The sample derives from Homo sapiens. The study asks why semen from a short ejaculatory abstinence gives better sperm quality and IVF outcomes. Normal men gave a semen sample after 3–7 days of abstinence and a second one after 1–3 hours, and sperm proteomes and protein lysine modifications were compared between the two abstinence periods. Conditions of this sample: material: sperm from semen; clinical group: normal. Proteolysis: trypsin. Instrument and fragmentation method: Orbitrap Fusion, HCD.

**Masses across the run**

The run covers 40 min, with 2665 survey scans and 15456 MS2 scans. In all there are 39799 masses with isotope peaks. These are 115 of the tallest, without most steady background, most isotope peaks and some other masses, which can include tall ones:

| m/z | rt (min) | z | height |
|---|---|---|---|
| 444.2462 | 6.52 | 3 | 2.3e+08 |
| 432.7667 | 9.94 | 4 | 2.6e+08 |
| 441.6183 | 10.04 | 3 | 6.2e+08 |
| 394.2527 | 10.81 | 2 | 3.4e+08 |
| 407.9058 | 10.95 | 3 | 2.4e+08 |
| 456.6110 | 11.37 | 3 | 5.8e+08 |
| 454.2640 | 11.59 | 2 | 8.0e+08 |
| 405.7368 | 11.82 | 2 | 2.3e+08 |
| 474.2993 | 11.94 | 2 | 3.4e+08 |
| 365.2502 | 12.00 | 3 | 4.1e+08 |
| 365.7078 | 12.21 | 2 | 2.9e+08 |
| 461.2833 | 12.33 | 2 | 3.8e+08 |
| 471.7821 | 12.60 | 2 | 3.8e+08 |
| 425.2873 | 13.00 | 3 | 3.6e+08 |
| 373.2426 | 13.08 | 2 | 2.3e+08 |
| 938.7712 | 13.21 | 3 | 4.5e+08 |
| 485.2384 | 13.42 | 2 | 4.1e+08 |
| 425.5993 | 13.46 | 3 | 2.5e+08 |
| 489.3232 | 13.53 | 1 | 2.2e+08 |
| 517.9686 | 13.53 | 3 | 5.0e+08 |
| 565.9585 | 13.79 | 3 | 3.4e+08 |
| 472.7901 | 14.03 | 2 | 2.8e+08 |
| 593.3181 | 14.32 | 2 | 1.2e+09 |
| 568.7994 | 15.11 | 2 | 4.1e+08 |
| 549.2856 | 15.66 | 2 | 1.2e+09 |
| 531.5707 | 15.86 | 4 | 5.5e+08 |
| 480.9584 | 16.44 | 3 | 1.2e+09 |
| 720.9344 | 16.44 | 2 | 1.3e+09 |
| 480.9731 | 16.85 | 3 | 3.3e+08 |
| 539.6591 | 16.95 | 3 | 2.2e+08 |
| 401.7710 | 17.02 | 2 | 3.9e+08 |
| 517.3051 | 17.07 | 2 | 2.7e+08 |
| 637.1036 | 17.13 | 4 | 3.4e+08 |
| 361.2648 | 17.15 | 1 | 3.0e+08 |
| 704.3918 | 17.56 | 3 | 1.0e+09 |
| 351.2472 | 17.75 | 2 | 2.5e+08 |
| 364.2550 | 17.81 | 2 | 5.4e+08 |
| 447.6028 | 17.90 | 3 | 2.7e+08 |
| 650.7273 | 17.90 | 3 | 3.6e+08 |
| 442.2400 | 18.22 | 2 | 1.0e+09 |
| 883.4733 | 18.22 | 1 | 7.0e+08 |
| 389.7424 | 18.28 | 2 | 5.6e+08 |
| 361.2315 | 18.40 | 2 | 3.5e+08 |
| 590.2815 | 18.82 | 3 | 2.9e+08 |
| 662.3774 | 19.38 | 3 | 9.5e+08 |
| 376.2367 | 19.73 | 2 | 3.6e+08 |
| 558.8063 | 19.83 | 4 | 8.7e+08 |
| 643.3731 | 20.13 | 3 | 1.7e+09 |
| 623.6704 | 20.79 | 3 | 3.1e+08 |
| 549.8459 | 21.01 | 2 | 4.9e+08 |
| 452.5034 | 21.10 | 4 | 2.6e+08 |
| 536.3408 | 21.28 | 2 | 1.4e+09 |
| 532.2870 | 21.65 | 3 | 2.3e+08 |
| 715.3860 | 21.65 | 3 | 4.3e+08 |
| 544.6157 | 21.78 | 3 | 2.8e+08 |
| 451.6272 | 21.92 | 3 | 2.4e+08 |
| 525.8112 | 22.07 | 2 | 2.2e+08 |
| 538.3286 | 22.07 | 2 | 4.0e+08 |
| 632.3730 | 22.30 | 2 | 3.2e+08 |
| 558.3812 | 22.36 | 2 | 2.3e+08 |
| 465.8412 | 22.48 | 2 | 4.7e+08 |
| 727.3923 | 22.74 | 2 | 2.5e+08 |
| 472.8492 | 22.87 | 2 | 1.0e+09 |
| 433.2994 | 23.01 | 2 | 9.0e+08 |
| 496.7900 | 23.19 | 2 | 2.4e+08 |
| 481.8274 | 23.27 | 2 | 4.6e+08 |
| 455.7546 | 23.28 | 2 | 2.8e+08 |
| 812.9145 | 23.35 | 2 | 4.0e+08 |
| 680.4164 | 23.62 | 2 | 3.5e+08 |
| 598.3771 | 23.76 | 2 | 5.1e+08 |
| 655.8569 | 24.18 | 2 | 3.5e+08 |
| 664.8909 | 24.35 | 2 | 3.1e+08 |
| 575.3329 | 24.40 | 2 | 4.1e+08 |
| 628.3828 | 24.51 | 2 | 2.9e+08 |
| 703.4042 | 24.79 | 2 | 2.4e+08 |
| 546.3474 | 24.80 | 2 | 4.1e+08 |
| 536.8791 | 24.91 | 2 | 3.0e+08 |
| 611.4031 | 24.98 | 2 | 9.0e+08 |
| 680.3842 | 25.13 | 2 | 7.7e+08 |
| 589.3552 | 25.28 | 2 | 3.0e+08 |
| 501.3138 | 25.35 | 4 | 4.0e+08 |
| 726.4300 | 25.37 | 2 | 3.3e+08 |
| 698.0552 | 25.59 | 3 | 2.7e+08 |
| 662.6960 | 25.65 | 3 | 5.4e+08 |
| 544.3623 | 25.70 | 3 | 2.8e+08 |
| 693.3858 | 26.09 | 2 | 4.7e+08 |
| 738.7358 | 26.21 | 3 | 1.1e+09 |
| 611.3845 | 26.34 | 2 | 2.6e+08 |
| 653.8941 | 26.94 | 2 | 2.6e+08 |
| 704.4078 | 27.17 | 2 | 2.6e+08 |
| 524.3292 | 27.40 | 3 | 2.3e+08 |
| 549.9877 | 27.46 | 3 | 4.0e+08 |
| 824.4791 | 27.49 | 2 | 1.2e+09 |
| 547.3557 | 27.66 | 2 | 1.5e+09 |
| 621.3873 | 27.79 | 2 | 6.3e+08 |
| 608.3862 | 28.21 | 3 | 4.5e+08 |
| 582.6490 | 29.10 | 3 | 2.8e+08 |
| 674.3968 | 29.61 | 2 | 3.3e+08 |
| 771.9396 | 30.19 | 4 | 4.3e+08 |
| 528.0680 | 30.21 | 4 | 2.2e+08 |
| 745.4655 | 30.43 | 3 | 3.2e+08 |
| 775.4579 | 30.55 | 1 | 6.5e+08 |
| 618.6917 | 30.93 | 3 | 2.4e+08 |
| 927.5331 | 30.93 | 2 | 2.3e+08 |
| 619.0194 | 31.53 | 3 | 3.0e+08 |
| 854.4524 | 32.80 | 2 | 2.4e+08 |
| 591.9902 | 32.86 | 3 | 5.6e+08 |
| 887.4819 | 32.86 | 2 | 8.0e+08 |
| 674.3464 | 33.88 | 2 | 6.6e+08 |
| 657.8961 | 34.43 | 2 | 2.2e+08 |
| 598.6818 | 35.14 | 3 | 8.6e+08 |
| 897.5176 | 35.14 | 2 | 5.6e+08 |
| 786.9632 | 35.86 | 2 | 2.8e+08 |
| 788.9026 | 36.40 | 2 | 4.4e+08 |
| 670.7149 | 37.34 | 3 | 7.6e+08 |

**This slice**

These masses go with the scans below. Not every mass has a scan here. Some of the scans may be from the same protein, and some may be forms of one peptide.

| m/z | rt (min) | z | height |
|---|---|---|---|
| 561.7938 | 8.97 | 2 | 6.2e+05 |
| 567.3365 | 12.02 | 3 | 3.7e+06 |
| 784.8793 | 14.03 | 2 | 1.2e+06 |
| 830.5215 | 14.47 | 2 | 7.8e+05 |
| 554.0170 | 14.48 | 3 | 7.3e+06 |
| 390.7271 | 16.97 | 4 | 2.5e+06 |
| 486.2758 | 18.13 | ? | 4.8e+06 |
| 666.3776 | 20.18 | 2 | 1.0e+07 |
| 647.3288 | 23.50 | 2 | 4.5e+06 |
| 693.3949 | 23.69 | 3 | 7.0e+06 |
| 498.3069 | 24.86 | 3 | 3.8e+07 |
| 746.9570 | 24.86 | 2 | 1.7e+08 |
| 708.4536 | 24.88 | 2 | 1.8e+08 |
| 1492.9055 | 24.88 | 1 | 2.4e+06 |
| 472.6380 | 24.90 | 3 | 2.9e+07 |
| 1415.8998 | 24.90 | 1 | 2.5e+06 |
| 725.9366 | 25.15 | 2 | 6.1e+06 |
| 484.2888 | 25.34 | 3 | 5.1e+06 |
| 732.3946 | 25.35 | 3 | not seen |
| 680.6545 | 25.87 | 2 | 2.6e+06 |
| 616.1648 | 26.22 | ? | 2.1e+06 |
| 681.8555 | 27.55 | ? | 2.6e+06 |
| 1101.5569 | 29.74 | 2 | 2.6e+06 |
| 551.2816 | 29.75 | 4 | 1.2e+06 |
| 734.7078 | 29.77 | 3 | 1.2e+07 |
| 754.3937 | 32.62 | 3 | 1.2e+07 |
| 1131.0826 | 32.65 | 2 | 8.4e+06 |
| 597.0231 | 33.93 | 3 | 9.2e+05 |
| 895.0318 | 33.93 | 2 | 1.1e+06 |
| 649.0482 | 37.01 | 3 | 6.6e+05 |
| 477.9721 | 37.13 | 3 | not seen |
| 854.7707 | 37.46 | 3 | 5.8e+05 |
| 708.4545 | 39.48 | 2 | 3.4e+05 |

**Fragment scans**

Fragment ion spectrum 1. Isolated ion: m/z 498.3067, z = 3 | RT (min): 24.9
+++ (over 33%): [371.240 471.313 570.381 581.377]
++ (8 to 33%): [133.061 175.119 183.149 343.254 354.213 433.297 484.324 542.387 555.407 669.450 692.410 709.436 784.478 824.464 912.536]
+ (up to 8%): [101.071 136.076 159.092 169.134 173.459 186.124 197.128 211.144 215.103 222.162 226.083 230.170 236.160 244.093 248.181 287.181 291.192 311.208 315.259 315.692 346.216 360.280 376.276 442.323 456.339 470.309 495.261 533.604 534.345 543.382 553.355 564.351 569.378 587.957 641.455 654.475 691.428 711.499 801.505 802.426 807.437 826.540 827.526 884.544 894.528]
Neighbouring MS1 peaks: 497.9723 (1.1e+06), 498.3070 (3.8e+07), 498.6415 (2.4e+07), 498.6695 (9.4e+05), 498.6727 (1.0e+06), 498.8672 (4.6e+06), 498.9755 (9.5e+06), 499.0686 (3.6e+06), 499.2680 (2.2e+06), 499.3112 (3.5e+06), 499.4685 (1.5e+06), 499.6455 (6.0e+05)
Peptide call: [+229.1629]-LQVVDQPLPVR
Probability: 0.99
Ions assigned:
- 175.12: y1
- 371.24: y3
- 186.12: y3(2+)
- 484.32: y4
- 581.38: y5
- 291.19: y5(2+)
- 709.44: y6
- 824.46: y7
- 343.25: b1
- 471.31: b2
- 570.38: b3
- 669.45: b4
- 784.48: b5
- 912.54: b6
- 354.21: y3-NH3
- 564.35: y5-NH3
- 692.41: y6-NH3
- 807.44: y7-NH3
- 553.36: b3-NH3
- 894.53: b6-H2O
- 315.26: a1
- 542.39: a3
- 641.46: a4
- 884.54: a6
- 169.13: internal PV-CO
- 183.15: internal PL-CO
- 197.13: internal PV
- 211.14: internal PL
- 215.10: internal VD
- 244.09: internal DQ
- 101.07: immonium Q
- 230.17: whole tag

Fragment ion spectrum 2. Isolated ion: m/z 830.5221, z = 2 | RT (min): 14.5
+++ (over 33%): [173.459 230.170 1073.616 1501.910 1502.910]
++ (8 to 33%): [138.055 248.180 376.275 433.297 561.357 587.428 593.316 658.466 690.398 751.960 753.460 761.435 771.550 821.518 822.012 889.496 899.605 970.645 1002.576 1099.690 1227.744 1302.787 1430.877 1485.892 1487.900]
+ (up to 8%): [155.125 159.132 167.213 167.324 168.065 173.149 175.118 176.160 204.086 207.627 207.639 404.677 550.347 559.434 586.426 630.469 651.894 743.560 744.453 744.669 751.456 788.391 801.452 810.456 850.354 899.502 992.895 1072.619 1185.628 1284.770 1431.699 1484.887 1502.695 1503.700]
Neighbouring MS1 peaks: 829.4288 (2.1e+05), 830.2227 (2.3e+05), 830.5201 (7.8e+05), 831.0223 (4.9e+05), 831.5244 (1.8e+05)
Peptide call: [+229.1629]-K[+229.1629]ALQAEQGK[+229.1629]
Probability: 0.99
Ions assigned:
- 376.28: y1
- 433.30: y2
- 561.36: y3
- 690.40: y4
- 761.44: y5
- 889.50: y6
- 1002.58: y7
- 1073.62: y8
- 587.43: b1
- 658.47: b2
- 771.55: b3
- 899.61: b4
- 970.65: b5
- 1099.69: b6
- 550.35: b6(2+)
- 1227.74: b7
- 1284.77: b8
- 559.43: a1
- 630.47: a2
- 743.56: a3
- 821.52: precursor-H2O(2+)
- 822.01: precursor-NH3(2+)
- 230.17: whole tag

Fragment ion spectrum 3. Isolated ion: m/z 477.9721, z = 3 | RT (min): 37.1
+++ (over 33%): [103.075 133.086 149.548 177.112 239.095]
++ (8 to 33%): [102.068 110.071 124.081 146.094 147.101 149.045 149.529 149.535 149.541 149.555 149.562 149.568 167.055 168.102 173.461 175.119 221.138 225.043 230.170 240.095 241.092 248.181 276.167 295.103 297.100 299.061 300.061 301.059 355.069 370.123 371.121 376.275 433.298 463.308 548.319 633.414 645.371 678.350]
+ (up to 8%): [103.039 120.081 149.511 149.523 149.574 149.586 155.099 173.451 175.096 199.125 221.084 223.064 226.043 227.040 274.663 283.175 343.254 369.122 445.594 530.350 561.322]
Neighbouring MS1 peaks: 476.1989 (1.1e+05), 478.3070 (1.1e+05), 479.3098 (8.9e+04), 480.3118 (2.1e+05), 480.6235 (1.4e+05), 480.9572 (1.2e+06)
Peptide call: no confident match

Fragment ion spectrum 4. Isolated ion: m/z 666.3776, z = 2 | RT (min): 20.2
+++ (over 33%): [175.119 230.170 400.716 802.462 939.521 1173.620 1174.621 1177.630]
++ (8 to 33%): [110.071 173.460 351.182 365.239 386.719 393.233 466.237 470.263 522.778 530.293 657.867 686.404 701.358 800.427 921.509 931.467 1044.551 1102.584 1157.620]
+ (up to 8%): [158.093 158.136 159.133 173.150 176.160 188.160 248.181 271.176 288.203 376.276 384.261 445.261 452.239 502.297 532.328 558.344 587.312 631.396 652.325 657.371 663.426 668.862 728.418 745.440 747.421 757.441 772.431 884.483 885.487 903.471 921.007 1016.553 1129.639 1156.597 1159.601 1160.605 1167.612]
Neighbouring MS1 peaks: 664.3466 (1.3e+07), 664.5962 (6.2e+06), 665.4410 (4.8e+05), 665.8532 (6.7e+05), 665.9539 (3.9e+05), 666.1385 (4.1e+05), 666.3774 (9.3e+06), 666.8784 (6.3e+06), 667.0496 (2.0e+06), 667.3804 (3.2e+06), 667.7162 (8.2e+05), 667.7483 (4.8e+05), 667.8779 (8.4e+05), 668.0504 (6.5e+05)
Peptide call: [+229.1629]-YHGNVMLLR
Probability: 0.99
Ions assigned:
- 175.12: y1
- 288.20: y2
- 532.33: y4
- 631.40: y5
- 745.44: y6
- 802.46: y7
- 939.52: y8
- 470.26: y8(2+)
- 393.23: b1
- 530.29: b2
- 587.31: b3
- 701.36: b4
- 351.18: b4(2+)
- 800.43: b5
- 400.72: b5(2+)
- 931.47: b6
- 466.24: b6(2+)
- 1044.55: b7
- 522.78: b7(2+)
- 158.09: y1-NH3
- 271.18: y2-NH3
- 384.26: y3-NH3
- 728.42: y6-NH3
- 365.24: a1
- 502.30: a2
- 772.43: a5
- 903.47: a6
- 1016.55: a7
- 657.37: precursor-H2O(2+)
- 657.87: precursor-NH3(2+)
- 110.07: immonium H
- 230.17: whole tag

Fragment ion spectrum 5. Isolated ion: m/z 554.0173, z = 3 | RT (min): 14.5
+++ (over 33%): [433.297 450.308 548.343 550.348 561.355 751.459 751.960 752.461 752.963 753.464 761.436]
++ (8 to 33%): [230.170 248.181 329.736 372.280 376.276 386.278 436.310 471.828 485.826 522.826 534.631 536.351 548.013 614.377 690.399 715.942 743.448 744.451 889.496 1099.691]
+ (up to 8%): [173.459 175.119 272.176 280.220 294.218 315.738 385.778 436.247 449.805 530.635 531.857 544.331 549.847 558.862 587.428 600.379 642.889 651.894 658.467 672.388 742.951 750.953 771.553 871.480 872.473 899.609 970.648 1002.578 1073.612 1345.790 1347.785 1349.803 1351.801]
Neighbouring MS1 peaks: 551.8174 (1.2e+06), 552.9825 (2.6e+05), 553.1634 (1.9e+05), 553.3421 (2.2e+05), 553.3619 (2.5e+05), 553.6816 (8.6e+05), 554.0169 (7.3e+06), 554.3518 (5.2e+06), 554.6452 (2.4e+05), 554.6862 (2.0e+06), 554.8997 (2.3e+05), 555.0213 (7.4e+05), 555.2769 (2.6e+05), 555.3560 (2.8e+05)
Same neutral mass as scan 2, in a different charge state and at about the same time. Recurring here: scan 2's y1, y2, y3, y4, y5, y6, y7 and y8.
Peptide call: [+229.1629]-K[+229.1629]ALQAEQGK[+229.1629]
Probability: 0.99
Ions assigned:
- 376.28: y1
- 433.30: y2
- 561.36: y3
- 690.40: y4
- 761.44: y5
- 889.50: y6
- 1002.58: y7
- 1073.61: y8
- 587.43: b1
- 294.22: b1(2+)
- 658.47: b2
- 329.74: b2(2+)
- 771.55: b3
- 386.28: b3(2+)
- 899.61: b4
- 450.31: b4(2+)
- 970.65: b5
- 485.83: b5(2+)
- 1099.69: b6
- 550.35: b6(2+)
- 614.38: b7(2+)
- 642.89: b8(2+)
- 544.33: y3-NH3
- 672.39: y4-H2O
- 871.48: y6-H2O
- 872.47: y6-NH3
- 436.25: y6-H2O(2+)
- 548.01: precursor-H2O(3+)
- 548.34: precursor-NH3(3+)
- 230.17: whole tag

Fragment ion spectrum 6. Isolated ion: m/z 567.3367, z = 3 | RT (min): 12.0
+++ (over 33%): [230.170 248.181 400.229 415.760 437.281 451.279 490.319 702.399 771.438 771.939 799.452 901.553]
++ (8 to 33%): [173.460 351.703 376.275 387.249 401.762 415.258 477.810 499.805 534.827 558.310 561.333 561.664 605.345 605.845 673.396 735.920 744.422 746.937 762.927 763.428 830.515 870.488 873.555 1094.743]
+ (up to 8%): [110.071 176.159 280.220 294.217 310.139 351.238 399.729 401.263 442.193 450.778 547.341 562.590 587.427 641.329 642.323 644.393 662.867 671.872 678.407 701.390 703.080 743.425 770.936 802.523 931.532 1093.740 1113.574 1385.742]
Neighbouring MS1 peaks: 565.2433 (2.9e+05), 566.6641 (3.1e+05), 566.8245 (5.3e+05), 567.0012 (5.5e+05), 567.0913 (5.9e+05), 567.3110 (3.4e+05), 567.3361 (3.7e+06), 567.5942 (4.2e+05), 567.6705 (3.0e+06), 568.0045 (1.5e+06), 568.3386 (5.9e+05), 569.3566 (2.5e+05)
Peptide call: [+229.1629]-K[+229.1629]NEAPPDNK[+229.1629]
Probability: 0.99
Ions assigned:
- 376.28: y1
- 490.32: y2
- 605.35: y3
- 702.40: y4
- 351.70: y4(2+)
- 799.45: y5
- 400.23: y5(2+)
- 870.49: y6
- 1113.57: y8
- 587.43: b1
- 294.22: b1(2+)
- 351.24: b2(2+)
- 830.52: b3
- 415.76: b3(2+)
- 901.55: b4
- 451.28: b4(2+)
- 499.81: b5(2+)
- 605.85: b7(2+)
- 662.87: b8(2+)
- 802.52: a3
- 873.56: a4
- 561.33: precursor-H2O(3+)
- 561.66: precursor-NH3(3+)
- 310.14: internal PPD
- 230.17: whole tag

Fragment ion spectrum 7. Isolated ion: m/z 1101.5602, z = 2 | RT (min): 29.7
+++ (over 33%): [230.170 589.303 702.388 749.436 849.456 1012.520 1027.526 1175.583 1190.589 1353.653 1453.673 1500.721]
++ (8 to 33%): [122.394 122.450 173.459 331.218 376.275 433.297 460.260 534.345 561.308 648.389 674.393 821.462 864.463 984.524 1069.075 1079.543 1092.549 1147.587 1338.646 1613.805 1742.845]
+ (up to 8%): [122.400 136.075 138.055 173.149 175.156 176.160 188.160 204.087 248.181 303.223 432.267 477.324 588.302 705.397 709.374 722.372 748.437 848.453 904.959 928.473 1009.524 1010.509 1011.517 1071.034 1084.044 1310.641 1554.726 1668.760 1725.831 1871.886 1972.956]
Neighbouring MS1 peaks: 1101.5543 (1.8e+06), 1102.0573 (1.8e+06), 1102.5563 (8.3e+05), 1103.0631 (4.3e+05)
Peptide call: [+229.1629]-TEEIFYYYDTNTGK[+229.1629]
Probability: 0.99
Ions assigned:
- 376.28: y1
- 433.30: y2
- 534.35: y3
- 648.39: y4
- 749.44: y5
- 864.46: y6
- 1027.53: y7
- 1190.59: y8
- 1353.65: y9
- 1500.72: y10
- 1613.81: y11
- 1742.85: y12
- 1871.89: y13
- 331.22: b1
- 460.26: b2
- 589.30: b3
- 702.39: b4
- 849.46: b5
- 1012.52: b6
- 1175.58: b7
- 1338.65: b8
- 1453.67: b9
- 1554.73: b10
- 1668.76: b11
- 1009.52: y7-H2O
- 1010.51: y7-NH3
- 1725.83: y12-NH3
- 303.22: a1
- 432.27: a2
- 561.31: a3
- 674.39: a4
- 821.46: a5
- 984.52: a6
- 1147.59: a7
- 1092.55: precursor-H2O(2+)
- 136.08: immonium Y
- 230.17: whole tag
- 1011.52: y7-NH3 M+1

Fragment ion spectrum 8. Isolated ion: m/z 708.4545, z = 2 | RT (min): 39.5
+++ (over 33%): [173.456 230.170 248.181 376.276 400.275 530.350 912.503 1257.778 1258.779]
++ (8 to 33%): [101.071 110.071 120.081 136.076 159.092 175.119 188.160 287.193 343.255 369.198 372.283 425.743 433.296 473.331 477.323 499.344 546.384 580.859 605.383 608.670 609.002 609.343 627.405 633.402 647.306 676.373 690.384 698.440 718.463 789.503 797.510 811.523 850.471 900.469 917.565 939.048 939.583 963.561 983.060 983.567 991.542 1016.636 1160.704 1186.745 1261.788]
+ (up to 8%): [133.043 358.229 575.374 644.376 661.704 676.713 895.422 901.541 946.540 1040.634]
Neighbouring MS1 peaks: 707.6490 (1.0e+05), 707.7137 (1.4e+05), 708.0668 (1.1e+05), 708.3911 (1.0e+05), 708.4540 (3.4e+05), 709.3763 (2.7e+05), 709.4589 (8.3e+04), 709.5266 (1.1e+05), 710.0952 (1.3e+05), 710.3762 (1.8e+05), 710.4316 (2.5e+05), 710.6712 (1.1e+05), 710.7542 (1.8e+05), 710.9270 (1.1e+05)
Peptide call: [+229.1629]-GLVQALQTK[+229.1629]
Probability: 0.99
Ions assigned:
- 376.28: y1
- 477.32: y2
- 605.38: y3
- 718.46: y4
- 789.50: y5
- 917.57: y6
- 1016.64: y7
- 287.19: b1
- 400.28: b2
- 499.34: b3
- 627.41: b4
- 698.44: b5
- 811.52: b6
- 939.58: b7
- 1040.63: b8
- 372.28: a2
- 101.07: immonium Q
- 230.17: whole tag

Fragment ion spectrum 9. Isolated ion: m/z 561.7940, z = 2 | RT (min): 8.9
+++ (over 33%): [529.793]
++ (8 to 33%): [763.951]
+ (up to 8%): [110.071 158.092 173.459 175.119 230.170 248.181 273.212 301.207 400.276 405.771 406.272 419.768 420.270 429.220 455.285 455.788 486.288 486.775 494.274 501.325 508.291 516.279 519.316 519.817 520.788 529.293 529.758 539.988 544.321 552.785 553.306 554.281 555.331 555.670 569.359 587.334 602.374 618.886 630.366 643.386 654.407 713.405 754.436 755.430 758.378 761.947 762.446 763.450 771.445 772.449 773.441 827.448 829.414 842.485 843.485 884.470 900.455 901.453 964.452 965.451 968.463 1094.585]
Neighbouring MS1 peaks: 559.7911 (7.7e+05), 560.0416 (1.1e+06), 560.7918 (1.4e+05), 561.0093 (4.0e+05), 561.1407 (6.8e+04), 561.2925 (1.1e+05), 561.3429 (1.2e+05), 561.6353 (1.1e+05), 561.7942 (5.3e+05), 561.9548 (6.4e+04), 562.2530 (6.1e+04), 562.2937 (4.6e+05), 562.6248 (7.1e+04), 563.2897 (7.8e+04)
Peptide call: [+229.1629]-AVTEM[+15.9949]NGR
Probability: 0.90
Ions assigned:
- 175.12: y1
- 301.21: b1
- 400.28: b2
- 501.33: b3
- 630.37: b4
- 158.09: y1-NH3
- 429.22: y4-CH4SO
- 758.38: y7-CH4SO
- 713.41: b5-CH4SO
- 827.45: b6-CH4SO
- 884.47: b7-CH4SO
- 273.21: a1
- 602.37: a4
- 529.79: precursor-CH4SO(2+)
- 552.79: precursor-H2O(2+)
- 230.17: whole tag

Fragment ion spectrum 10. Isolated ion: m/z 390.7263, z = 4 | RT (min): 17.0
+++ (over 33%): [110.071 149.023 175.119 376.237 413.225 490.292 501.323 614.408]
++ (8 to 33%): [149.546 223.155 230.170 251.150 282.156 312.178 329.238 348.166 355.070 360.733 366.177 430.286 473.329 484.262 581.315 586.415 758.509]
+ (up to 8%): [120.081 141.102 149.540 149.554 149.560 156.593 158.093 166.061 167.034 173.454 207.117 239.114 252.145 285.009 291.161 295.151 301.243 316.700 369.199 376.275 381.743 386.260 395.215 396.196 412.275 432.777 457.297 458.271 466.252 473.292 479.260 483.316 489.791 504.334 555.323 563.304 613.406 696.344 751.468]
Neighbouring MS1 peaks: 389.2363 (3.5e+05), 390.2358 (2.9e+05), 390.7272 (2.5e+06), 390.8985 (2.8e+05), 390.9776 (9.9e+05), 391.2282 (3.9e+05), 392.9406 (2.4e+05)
Peptide call: [+229.1629]-VTAIHIDPATHR
Probability: 0.99
Ions assigned:
- 175.12: y1
- 312.18: y2
- 156.59: y2(2+)
- 413.23: y3
- 207.12: y3(2+)
- 484.26: y4
- 581.32: y5
- 291.16: y5(2+)
- 696.34: y6
- 329.24: b1
- 430.29: b2
- 501.32: b3
- 614.41: b4
- 751.47: b5
- 376.24: b5(2+)
- 432.78: b6(2+)
- 490.29: b7(2+)
- 158.09: y1-NH3
- 295.15: y2-NH3
- 395.22: y3-H2O
- 396.20: y3-NH3
- 466.25: y4-H2O
- 563.30: y5-H2O
- 282.16: y5-H2O(2+)
- 412.28: b2-H2O
- 483.32: b3-H2O
- 301.24: a1
- 473.33: a3
- 586.42: a4
- 223.16: internal IH-CO
- 239.11: internal TH
- 251.15: internal IH
- 366.18: internal HID
- 479.26: internal IHID
- 110.07: immonium H
- 230.17: whole tag

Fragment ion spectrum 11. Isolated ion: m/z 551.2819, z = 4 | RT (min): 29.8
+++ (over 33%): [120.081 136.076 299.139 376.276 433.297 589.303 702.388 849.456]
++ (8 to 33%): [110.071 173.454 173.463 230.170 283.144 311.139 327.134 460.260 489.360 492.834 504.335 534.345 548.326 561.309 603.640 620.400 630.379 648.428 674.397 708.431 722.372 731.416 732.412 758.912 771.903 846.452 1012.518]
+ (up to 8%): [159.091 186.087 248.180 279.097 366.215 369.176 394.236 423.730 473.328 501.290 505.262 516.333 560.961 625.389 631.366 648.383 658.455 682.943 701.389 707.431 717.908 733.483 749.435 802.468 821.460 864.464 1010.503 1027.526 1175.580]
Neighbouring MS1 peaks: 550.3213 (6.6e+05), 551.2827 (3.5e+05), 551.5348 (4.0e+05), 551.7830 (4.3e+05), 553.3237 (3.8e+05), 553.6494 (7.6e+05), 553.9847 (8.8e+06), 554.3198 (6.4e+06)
The same neutral mass as scan 7, in a different charge state and at about the same time. The peaks in common include that scan's b7, y1, y2, y3, y4, y5, y6 and y7.
Peptide call: [+229.1629]-TEEIFYYYDTNTGK[+229.1629]
Probability: 0.99
Ions assigned:
- 376.28: y1
- 433.30: y2
- 534.35: y3
- 648.38: y4
- 749.44: y5
- 864.46: y6
- 1027.53: y7
- 460.26: b2
- 589.30: b3
- 702.39: b4
- 849.46: b5
- 1012.52: b6
- 1175.58: b7
- 516.33: y3-H2O
- 630.38: y4-H2O
- 631.37: y4-NH3
- 732.41: y5-NH3
- 366.22: y5-H2O(2+)
- 846.45: y6-H2O
- 423.73: y6-H2O(2+)
- 1010.50: y7-NH3
- 505.26: y7-H2O(2+)
- 561.31: a3
- 821.46: a5
- 279.10: internal YD
- 283.14: internal FY-CO
- 299.14: internal YY-CO
- 311.14: internal FY
- 327.13: internal YY
- 120.08: immonium F
- 136.08: immonium Y
- 230.17: whole tag

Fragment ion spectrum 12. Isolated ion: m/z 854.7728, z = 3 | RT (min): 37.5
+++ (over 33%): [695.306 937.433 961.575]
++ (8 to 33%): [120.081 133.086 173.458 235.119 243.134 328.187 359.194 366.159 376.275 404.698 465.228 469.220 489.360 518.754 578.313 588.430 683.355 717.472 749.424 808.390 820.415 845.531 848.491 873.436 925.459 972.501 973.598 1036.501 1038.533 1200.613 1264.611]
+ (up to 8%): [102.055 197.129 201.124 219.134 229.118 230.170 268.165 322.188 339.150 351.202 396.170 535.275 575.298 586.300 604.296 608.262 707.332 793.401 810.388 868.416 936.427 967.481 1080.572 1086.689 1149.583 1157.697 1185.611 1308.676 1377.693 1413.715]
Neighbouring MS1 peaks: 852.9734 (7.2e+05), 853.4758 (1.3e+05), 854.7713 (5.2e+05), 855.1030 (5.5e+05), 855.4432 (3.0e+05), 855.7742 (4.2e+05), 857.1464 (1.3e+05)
Peptide call: [+229.1629]-M[+15.9949]ASC[+57.0215]LEVLDLFLNQPHMVLS
Probability: 0.99
Ions assigned:
- 219.13: y2
- 586.30: y5
- 683.36: y6
- 925.46: y8
- 1038.53: y9
- 1185.61: y10
- 1413.72: y12
- 535.28: b3
- 695.31: b4
- 808.39: b5
- 937.43: b6
- 1036.50: b7
- 1149.58: b8
- 1264.61: b9
- 1377.69: b10
- 201.12: y2-H2O
- 793.40: y7-H2O
- 873.44: b6-CH4SO
- 972.50: b7-CH4SO
- 1200.61: b9-CH4SO
- 328.19: internal VLD
- 366.16: internal PHM
- 465.23: internal PHMV
- 578.31: internal PHMVL
- 102.06: immonium E
- 120.08: immonium F
- 230.17: whole tag

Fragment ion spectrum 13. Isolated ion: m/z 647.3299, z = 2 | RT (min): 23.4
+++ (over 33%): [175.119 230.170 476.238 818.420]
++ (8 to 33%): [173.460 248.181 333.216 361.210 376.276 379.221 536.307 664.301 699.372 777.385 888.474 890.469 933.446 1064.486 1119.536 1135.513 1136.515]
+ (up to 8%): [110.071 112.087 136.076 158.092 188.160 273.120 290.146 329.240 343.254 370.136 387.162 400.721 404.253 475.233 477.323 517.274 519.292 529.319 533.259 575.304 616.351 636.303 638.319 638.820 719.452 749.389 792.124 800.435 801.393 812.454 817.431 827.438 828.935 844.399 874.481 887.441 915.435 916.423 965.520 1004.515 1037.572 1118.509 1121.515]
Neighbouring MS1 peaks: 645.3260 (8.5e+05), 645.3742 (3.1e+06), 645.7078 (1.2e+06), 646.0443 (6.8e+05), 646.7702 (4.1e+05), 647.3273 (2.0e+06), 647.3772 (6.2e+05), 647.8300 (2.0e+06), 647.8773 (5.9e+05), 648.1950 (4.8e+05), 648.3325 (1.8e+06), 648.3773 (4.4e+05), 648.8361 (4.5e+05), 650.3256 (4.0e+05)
Peptide call: [+229.1629]-MN[+0.9840]GMLLNDR
Probability: 0.99
Ions assigned:
- 175.12: y1
- 290.15: y2
- 517.27: y4
- 818.42: y7
- 933.45: y8
- 361.21: b1
- 476.24: b2
- 533.26: b3
- 664.30: b4
- 777.39: b5
- 890.47: b6
- 1004.52: b7
- 1119.54: b8
- 158.09: y1-NH3
- 273.12: y2-NH3
- 387.16: y3-NH3
- 801.39: y7-NH3
- 915.44: y8-H2O
- 916.42: y8-NH3
- 333.22: a1
- 636.30: a4
- 749.39: a5
- 638.32: precursor-H2O(2+)
- 638.82: precursor-NH3(2+)
- 112.09: immonium R-NH3
- 230.17: whole tag

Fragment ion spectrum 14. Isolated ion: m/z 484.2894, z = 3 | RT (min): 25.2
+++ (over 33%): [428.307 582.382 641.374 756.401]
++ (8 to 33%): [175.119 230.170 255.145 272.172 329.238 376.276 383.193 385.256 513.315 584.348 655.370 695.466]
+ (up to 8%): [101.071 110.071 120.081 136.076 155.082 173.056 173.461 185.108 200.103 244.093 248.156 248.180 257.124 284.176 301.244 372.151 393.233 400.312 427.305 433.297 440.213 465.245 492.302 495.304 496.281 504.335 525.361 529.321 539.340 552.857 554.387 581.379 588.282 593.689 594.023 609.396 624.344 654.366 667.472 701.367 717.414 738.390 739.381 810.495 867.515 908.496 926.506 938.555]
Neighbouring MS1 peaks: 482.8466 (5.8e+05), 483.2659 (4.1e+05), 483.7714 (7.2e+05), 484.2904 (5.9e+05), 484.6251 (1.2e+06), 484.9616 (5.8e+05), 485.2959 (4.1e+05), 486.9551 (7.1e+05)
Peptide call: [+229.1629]-VVPGLDGAQIPR
Probability: 0.99
Ions assigned:
- 175.12: y1
- 272.17: y2
- 385.26: y3
- 513.32: y4
- 584.35: y5
- 641.37: y6
- 756.40: y7
- 926.51: y9
- 329.24: b1
- 428.31: b2
- 525.36: b3
- 582.38: b4
- 695.47: b5
- 810.50: b6
- 867.52: b7
- 938.56: b8
- 255.15: y2-NH3
- 495.30: y4-H2O
- 624.34: y6-NH3
- 738.39: y7-H2O
- 739.38: y7-NH3
- 908.50: y9-H2O
- 301.24: a1
- 400.31: a2
- 554.39: a4
- 667.47: a5
- 155.08: internal PG
- 173.06: internal DG
- 200.10: internal AQ
- 244.09: internal DGA
- 257.12: internal GAQ
- 372.15: internal DGAQ
- 383.19: internal PGLD
- 440.21: internal PGLDG
- 101.07: immonium Q
- 230.17: whole tag

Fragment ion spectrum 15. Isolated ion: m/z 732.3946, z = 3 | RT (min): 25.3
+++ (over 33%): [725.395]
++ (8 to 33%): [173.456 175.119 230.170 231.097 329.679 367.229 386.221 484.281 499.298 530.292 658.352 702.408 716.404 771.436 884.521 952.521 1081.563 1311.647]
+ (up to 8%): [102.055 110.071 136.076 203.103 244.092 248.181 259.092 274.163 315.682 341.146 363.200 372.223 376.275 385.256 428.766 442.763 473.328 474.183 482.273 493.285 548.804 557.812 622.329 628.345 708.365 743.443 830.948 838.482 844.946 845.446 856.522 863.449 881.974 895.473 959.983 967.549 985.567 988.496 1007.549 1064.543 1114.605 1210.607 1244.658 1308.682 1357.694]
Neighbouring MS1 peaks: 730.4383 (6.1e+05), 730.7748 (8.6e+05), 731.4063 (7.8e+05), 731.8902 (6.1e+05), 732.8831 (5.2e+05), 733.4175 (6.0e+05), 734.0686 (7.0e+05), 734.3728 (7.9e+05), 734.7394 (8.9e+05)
Peptide call: [+229.1629]-HYQLLTEENIPENPLR
Probability: 0.99
Ions assigned:
- 175.12: y1
- 385.26: y3
- 499.30: y4
- 628.35: y5
- 725.40: y6
- 363.20: y6(2+)
- 838.48: y7
- 952.52: y8
- 1081.56: y9
- 1210.61: y10
- 1311.65: y11
- 367.23: b1
- 530.29: b2
- 658.35: b3
- 329.68: b3(2+)
- 771.44: b4
- 386.22: b4(2+)
- 884.52: b5
- 442.76: b5(2+)
- 985.57: b6
- 493.29: b6(2+)
- 1114.61: b7
- 557.81: b7(2+)
- 622.33: b8(2+)
- 1357.69: b9
- 482.27: y4-NH3
- 708.37: y6-NH3
- 1064.54: y9-NH3
- 967.55: b6-H2O
- 484.28: b6-H2O(2+)
- 548.80: b7-H2O(2+)
- 743.44: a4
- 856.52: a5
- 203.10: internal TE-CO
- 231.10: internal TE
- 244.09: internal EN
- 259.09: internal EE
- 341.15: internal PEN
- 474.18: internal TEEN
- 102.06: immonium E
- 110.07: immonium H
- 136.08: immonium Y
- 230.17: whole tag

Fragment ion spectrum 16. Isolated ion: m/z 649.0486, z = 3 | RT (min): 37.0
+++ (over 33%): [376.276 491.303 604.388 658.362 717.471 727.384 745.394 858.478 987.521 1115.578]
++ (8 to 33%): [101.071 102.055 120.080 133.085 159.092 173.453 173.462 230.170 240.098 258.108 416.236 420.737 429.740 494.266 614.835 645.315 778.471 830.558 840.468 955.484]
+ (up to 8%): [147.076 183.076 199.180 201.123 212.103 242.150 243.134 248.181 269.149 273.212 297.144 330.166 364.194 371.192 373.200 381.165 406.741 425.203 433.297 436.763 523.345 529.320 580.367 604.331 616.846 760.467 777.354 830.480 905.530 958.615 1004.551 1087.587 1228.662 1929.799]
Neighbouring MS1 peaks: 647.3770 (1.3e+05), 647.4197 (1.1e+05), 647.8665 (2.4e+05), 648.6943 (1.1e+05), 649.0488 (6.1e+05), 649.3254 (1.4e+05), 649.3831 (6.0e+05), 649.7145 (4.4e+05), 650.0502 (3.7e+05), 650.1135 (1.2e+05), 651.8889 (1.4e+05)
Peptide call: [+229.1629]-ADIESLEQLLLDK[+229.1629]
Probability: 0.99
Ions assigned:
- 376.28: y1
- 491.30: y2
- 604.39: y3
- 717.47: y4
- 830.56: y5
- 958.62: y6
- 416.24: b2
- 529.32: b3
- 658.36: b4
- 745.39: b5
- 858.48: b6
- 987.52: b7
- 1115.58: b8
- 1228.66: b9
- 727.38: b5-H2O
- 840.47: b6-H2O
- 273.21: a1
- 830.48: a6
- 1087.59: a8
- 201.12: internal SL
- 240.10: internal EQ-H2O
- 242.15: internal QL
- 243.13: internal IE
- 258.11: internal EQ
- 330.17: internal IES
- 371.19: internal LEQ
- 101.07: immonium Q
- 102.06: immonium E
- 230.17: whole tag

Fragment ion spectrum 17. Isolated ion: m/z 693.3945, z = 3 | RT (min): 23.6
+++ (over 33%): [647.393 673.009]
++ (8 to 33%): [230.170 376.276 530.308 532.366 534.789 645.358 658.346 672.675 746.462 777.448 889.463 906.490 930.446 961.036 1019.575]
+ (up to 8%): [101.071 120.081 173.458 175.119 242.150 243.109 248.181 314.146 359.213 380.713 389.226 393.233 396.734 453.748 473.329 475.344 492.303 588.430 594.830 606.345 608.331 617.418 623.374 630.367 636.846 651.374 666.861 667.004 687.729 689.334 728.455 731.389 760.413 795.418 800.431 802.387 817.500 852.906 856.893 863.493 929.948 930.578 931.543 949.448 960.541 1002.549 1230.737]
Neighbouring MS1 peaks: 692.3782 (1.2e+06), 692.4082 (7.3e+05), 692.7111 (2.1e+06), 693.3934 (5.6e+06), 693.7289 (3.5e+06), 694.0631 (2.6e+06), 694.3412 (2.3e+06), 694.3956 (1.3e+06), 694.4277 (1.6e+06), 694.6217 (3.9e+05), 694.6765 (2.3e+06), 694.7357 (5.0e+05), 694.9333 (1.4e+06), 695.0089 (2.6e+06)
Peptide call: [+229.1629]-EEK[+229.1629]VDELC[+57.0215]GALK[+229.1629]
Probability: 0.99
Ions assigned:
- 376.28: y1
- 617.42: y4
- 777.45: y5
- 389.23: y5(2+)
- 1019.58: y7
- 359.21: b1
- 530.31: b5(2+)
- 594.83: b6(2+)
- 651.37: b7(2+)
- 731.39: b8(2+)
- 795.42: b10(2+)
- 380.71: y5-NH3(2+)
- 1002.55: y7-NH3
- 608.33: y9-H2O(2+)
- 230.17: whole tag

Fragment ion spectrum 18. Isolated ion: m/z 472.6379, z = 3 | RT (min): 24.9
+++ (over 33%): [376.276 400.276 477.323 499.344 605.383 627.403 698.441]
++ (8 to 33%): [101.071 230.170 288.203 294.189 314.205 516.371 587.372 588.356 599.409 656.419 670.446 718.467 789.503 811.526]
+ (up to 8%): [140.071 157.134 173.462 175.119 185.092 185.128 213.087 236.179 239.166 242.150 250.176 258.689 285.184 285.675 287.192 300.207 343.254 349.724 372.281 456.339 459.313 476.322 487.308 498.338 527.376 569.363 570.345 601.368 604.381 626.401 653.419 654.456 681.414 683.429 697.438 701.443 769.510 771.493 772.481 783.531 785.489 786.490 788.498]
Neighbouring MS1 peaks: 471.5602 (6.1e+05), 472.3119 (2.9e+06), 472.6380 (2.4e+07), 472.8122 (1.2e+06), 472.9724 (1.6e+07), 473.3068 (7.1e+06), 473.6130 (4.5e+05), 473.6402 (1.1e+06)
The same neutral mass as scan 8, at another charge, but 15 min earlier. Recurring here: that scan's b4, b5, b6, y1, y2, y3, y4 and y5.
Peptide call: [+229.1629]-GLVQALQTK[+229.1629]
Probability: 0.99
Ions assigned:
- 376.28: y1
- 477.32: y2
- 239.17: y2(2+)
- 605.38: y3
- 718.47: y4
- 789.50: y5
- 287.19: b1
- 400.28: b2
- 499.34: b3
- 627.40: b4
- 698.44: b5
- 811.53: b6
- 459.31: y2-H2O
- 587.37: y3-H2O
- 588.36: y3-NH3
- 294.19: y3-H2O(2+)
- 701.44: y4-NH3
- 771.49: y5-H2O
- 772.48: y5-NH3
- 681.41: b5-NH3
- 372.28: a2
- 599.41: a4
- 670.45: a5
- 783.53: a6
- 157.13: internal AL-CO
- 185.13: internal AL
- 242.15: internal LQ
- 101.07: immonium Q
- 230.17: whole tag

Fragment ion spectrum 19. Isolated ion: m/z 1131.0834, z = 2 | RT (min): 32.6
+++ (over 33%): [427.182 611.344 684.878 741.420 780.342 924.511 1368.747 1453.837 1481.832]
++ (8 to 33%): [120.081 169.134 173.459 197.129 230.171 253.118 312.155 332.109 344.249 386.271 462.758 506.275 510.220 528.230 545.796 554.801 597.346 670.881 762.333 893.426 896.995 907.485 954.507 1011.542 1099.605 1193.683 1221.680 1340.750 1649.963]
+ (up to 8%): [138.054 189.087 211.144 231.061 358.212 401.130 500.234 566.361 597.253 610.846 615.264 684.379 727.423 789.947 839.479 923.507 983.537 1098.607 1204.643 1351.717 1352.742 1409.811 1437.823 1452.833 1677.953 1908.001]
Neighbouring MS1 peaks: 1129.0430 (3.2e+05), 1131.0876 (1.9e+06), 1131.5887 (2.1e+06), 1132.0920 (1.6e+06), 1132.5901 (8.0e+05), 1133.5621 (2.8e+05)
Peptide call: [+229.1629]-RPTPQDSPIFLPVDDTSF
Probability: 0.99
Ions assigned:
- 253.12: y2
- 780.34: y7
- 893.43: y8
- 386.27: b1
- 924.51: b6
- 1011.54: b7
- 1221.68: b9
- 611.34: b9(2+)
- 1368.75: b10
- 684.88: b10(2+)
- 1481.83: b11
- 741.42: b11(2+)
- 789.95: b12(2+)
- 1677.95: b13
- 839.48: b13(2+)
- 897.00: b14(2+)
- 1908.00: b15
- 954.51: b15(2+)
- 762.33: y7-H2O
- 566.36: b3-H2O
- 907.49: b6-NH3
- 1204.64: b9-NH3
- 1351.72: b10-NH3
- 1193.68: a9
- 1340.75: a10
- 1453.84: a11
- 1649.96: a13
- 169.13: internal PV-CO
- 189.09: internal TS
- 197.13: internal PV
- 211.14: internal PI
- 231.06: internal DD
- 312.16: internal PVD
- 332.11: internal DDT
- 358.21: internal PIF
- 427.18: internal PVDD
- 528.23: internal PVDDT
- 615.26: internal PVDDTS
- 120.08: immonium F
- 230.17: whole tag

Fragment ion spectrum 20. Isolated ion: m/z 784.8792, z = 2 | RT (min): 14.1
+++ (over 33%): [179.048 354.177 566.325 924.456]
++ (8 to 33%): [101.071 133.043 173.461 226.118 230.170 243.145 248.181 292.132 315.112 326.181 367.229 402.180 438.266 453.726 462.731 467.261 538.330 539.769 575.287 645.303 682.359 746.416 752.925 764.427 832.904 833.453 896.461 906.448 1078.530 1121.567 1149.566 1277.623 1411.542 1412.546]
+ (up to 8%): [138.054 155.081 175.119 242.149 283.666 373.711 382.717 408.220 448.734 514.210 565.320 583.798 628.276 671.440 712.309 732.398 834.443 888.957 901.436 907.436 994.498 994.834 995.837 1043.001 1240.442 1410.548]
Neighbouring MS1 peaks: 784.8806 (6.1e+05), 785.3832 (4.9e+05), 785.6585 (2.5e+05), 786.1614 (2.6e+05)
Peptide call: [+229.1629]-HAQPTC[+57.0215]PGAQLC[+57.0215]
Probability: 0.99
Ions assigned:
- 179.05: y1
- 292.13: y2
- 645.30: y6
- 367.23: b1
- 438.27: b2
- 566.33: b3
- 764.43: b5
- 924.46: b6
- 462.73: b6(2+)
- 1078.53: b8
- 539.77: b8(2+)
- 1149.57: b9
- 575.29: b9(2+)
- 1277.62: b10
- 402.18: y3-H2O
- 628.28: y6-NH3
- 746.42: b5-H2O
- 906.45: b6-H2O
- 907.44: b6-NH3
- 453.73: b6-H2O(2+)
- 538.33: a3
- 896.46: a6
- 1121.57: a9
- 155.08: internal PG
- 226.12: internal QP
- 242.15: internal QL
- 315.11: internal C[+57.0215]PG
- 354.18: internal PGAQ
- 467.26: internal PGAQL
- 101.07: immonium Q
- 133.04: immonium C(cam)
- 230.17: whole tag

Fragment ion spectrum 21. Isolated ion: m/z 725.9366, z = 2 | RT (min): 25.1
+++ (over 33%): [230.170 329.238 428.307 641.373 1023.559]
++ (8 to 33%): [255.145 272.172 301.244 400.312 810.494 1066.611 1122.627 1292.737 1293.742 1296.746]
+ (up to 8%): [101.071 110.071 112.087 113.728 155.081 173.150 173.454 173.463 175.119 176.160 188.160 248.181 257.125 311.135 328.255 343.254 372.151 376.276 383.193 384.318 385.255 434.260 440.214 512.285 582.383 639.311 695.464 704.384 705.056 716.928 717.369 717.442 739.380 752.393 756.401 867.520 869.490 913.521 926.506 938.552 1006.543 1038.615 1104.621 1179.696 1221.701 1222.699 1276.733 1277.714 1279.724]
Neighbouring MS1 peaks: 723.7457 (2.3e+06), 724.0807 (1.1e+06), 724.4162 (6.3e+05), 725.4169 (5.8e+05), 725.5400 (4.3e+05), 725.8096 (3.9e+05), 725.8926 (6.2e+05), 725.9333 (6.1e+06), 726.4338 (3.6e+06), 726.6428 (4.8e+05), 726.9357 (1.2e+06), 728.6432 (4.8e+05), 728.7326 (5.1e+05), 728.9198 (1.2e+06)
The same neutral mass as scan 14, in a different charge state and at about the same time. The peaks in common include scan 14's b7, b8, y1, y2, y3, y6, y7 and y9.
Peptide call: [+229.1629]-VVPGLDGAQIPR
Probability: 0.99
Ions assigned:
- 175.12: y1
- 272.17: y2
- 385.26: y3
- 641.37: y6
- 756.40: y7
- 869.49: y8
- 926.51: y9
- 1023.56: y10
- 512.29: y10(2+)
- 1122.63: y11
- 329.24: b1
- 428.31: b2
- 582.38: b4
- 695.46: b5
- 810.49: b6
- 867.52: b7
- 938.55: b8
- 1066.61: b9
- 1179.70: b10
- 255.15: y2-NH3
- 739.38: y7-NH3
- 1104.62: y11-H2O
- 301.24: a1
- 400.31: a2
- 1038.62: a9
- 716.93: precursor-H2O(2+)
- 155.08: internal PG
- 257.13: internal GAQ
- 372.15: internal DGAQ
- 383.19: internal PGLD
- 440.21: internal PGLDG
- 101.07: immonium Q
- 112.09: immonium R-NH3
- 230.17: whole tag

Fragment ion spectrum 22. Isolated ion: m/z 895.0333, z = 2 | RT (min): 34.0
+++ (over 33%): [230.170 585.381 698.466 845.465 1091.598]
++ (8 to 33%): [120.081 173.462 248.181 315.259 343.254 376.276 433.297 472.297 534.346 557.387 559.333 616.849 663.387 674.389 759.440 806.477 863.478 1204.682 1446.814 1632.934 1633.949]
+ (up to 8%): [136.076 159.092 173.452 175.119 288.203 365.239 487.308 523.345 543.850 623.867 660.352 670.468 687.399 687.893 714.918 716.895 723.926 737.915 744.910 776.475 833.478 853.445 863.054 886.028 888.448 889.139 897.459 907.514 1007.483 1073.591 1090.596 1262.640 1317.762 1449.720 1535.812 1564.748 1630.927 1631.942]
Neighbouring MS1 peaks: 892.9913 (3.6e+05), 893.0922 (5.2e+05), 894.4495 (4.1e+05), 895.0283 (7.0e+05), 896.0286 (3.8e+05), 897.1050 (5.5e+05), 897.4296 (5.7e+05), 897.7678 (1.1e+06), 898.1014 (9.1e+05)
Peptide call: [+229.1629]-IELIPSMLETGK[+229.1629]
Probability: 0.99
Ions assigned:
- 376.28: y1
- 433.30: y2
- 534.35: y3
- 663.39: y4
- 776.48: y5
- 907.51: y6
- 1091.60: y8
- 1204.68: y9
- 1317.76: y10
- 1446.81: y11
- 343.25: b1
- 472.30: b2
- 585.38: b3
- 698.47: b4
- 759.44: y5-NH3
- 1073.59: y8-H2O
- 315.26: a1
- 557.39: a3
- 670.47: a4
- 886.03: precursor-H2O(2+)
- 230.17: whole tag

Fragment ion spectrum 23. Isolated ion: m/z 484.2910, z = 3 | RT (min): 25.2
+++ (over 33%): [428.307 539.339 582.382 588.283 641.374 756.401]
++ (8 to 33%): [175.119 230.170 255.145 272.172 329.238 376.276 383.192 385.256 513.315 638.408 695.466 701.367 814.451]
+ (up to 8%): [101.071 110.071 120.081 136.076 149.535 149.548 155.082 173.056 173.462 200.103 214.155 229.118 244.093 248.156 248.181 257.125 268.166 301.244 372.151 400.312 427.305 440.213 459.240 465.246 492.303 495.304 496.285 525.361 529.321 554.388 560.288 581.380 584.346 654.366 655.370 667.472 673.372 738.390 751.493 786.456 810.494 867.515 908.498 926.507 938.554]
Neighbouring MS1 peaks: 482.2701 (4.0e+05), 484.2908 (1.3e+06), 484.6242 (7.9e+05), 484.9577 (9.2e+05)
The same precursor as scan 14 and at about the same time. Shared peaks include scan 14's y1, y2, y3, y4, y5, y6, y7 and y9.
Peptide call: [+229.1629]-VVPGLDGAQIPR
Probability: 0.99
Ions assigned:
- 175.12: y1
- 272.17: y2
- 385.26: y3
- 513.32: y4
- 584.35: y5
- 641.37: y6
- 756.40: y7
- 926.51: y9
- 329.24: b1
- 428.31: b2
- 525.36: b3
- 582.38: b4
- 695.47: b5
- 810.49: b6
- 867.52: b7
- 938.55: b8
- 255.15: y2-NH3
- 495.30: y4-H2O
- 496.29: y4-NH3
- 738.39: y7-H2O
- 908.50: y9-H2O
- 301.24: a1
- 400.31: a2
- 554.39: a4
- 667.47: a5
- 155.08: internal PG
- 173.06: internal DG
- 200.10: internal AQ
- 229.12: internal LD
- 244.09: internal DGA
- 257.13: internal GAQ
- 268.17: internal PGL
- 372.15: internal DGAQ
- 383.19: internal PGLD
- 440.21: internal PGLDG
- 101.07: immonium Q
- 230.17: whole tag

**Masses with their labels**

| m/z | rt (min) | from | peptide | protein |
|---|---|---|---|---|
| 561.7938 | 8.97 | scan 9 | [+229.1629]-AVTEM[+15.9949]NGR | PABPC1 (or a close relative) |
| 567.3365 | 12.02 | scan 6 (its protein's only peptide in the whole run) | [+229.1629]-K[+229.1629]NEAPPDNK[+229.1629] | SLC44A4 (rests on one peptide) |
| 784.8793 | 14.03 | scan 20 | [+229.1629]-HAQPTC[+57.0215]PGAQLC[+57.0215] | FASN |
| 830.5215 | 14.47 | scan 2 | [+229.1629]-K[+229.1629]ALQAEQGK[+229.1629] | DNALI1 |
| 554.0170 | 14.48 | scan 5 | [+229.1629]-K[+229.1629]ALQAEQGK[+229.1629] | DNALI1 |
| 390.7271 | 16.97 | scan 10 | [+229.1629]-VTAIHIDPATHR | FASN |
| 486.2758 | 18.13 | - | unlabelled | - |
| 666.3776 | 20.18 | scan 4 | [+229.1629]-YHGNVMLLR | FASN |
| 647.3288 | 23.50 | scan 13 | [+229.1629]-MN[+0.9840]GMLLNDR | PABPC1 (or a close relative) |
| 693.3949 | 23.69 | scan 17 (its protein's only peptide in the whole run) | [+229.1629]-EEK[+229.1629]VDELC[+57.0215]GALK[+229.1629] | TXNDC2 (rests on one peptide) |
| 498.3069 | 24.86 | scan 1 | [+229.1629]-LQVVDQPLPVR | FASN |
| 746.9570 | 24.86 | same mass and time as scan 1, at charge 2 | [+229.1629]-LQVVDQPLPVR | FASN |
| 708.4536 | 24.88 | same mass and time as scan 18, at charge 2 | [+229.1629]-GLVQALQTK[+229.1629] | FASN |
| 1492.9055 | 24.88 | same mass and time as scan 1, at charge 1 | [+229.1629]-LQVVDQPLPVR | FASN |
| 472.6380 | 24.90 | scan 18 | [+229.1629]-GLVQALQTK[+229.1629] | FASN |
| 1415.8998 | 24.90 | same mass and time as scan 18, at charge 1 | [+229.1629]-GLVQALQTK[+229.1629] | FASN |
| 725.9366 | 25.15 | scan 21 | [+229.1629]-VVPGLDGAQIPR | FASN |
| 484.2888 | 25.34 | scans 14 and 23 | [+229.1629]-VVPGLDGAQIPR | FASN |
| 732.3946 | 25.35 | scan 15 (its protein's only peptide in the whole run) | [+229.1629]-HYQLLTEENIPENPLR | STAT2 (rests on one peptide) |
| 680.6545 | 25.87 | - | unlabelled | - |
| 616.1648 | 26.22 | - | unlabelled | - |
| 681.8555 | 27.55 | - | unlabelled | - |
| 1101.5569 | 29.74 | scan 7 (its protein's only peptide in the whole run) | [+229.1629]-TEEIFYYYDTNTGK[+229.1629] | OLFM4 (rests on one peptide) |
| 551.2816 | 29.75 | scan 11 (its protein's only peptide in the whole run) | [+229.1629]-TEEIFYYYDTNTGK[+229.1629] | OLFM4 (rests on one peptide) |
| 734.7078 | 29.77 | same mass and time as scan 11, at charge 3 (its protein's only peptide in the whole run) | [+229.1629]-TEEIFYYYDTNTGK[+229.1629] | OLFM4 (rests on one peptide) |
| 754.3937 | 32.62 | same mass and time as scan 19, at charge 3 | [+229.1629]-RPTPQDSPIFLPVDDTSF | FASN |
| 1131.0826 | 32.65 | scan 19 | [+229.1629]-RPTPQDSPIFLPVDDTSF | FASN |
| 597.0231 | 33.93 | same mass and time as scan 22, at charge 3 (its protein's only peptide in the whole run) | [+229.1629]-IELIPSMLETGK[+229.1629] | CRYBG3 (rests on one peptide) |
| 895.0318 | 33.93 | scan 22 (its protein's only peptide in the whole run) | [+229.1629]-IELIPSMLETGK[+229.1629] | CRYBG3 (rests on one peptide) |
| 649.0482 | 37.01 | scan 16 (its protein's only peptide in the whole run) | [+229.1629]-ADIESLEQLLLDK[+229.1629] | CPAMD8 (rests on one peptide) |
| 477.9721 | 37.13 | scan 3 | unlabelled | - |
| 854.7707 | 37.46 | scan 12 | [+229.1629]-M[+15.9949]ASC[+57.0215]LEVLDLFLNQPHMVLS | FASN |
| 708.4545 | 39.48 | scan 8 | [+229.1629]-GLVQALQTK[+229.1629] | FASN |

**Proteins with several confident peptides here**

- Scans 1, 4, 8, 10, 12, 14, 18, 19, 20, 21 and 23: 8 peptides of Fatty acid synthase (FASN, P49327). These scans cover residues 374-384, 1052-1063, 1143-1151, 1160-1171, 1405-1422, 1553-1564, 2088-2107 and 2439-2447 of its 2511 residues.
- Scans 9 and 13: 2 peptides of Polyadenylate-binding protein 1 (PABPC1, P11940). These scans cover residues 158-166 and 349-356 of its 636 residues. Each could also come from a close relative.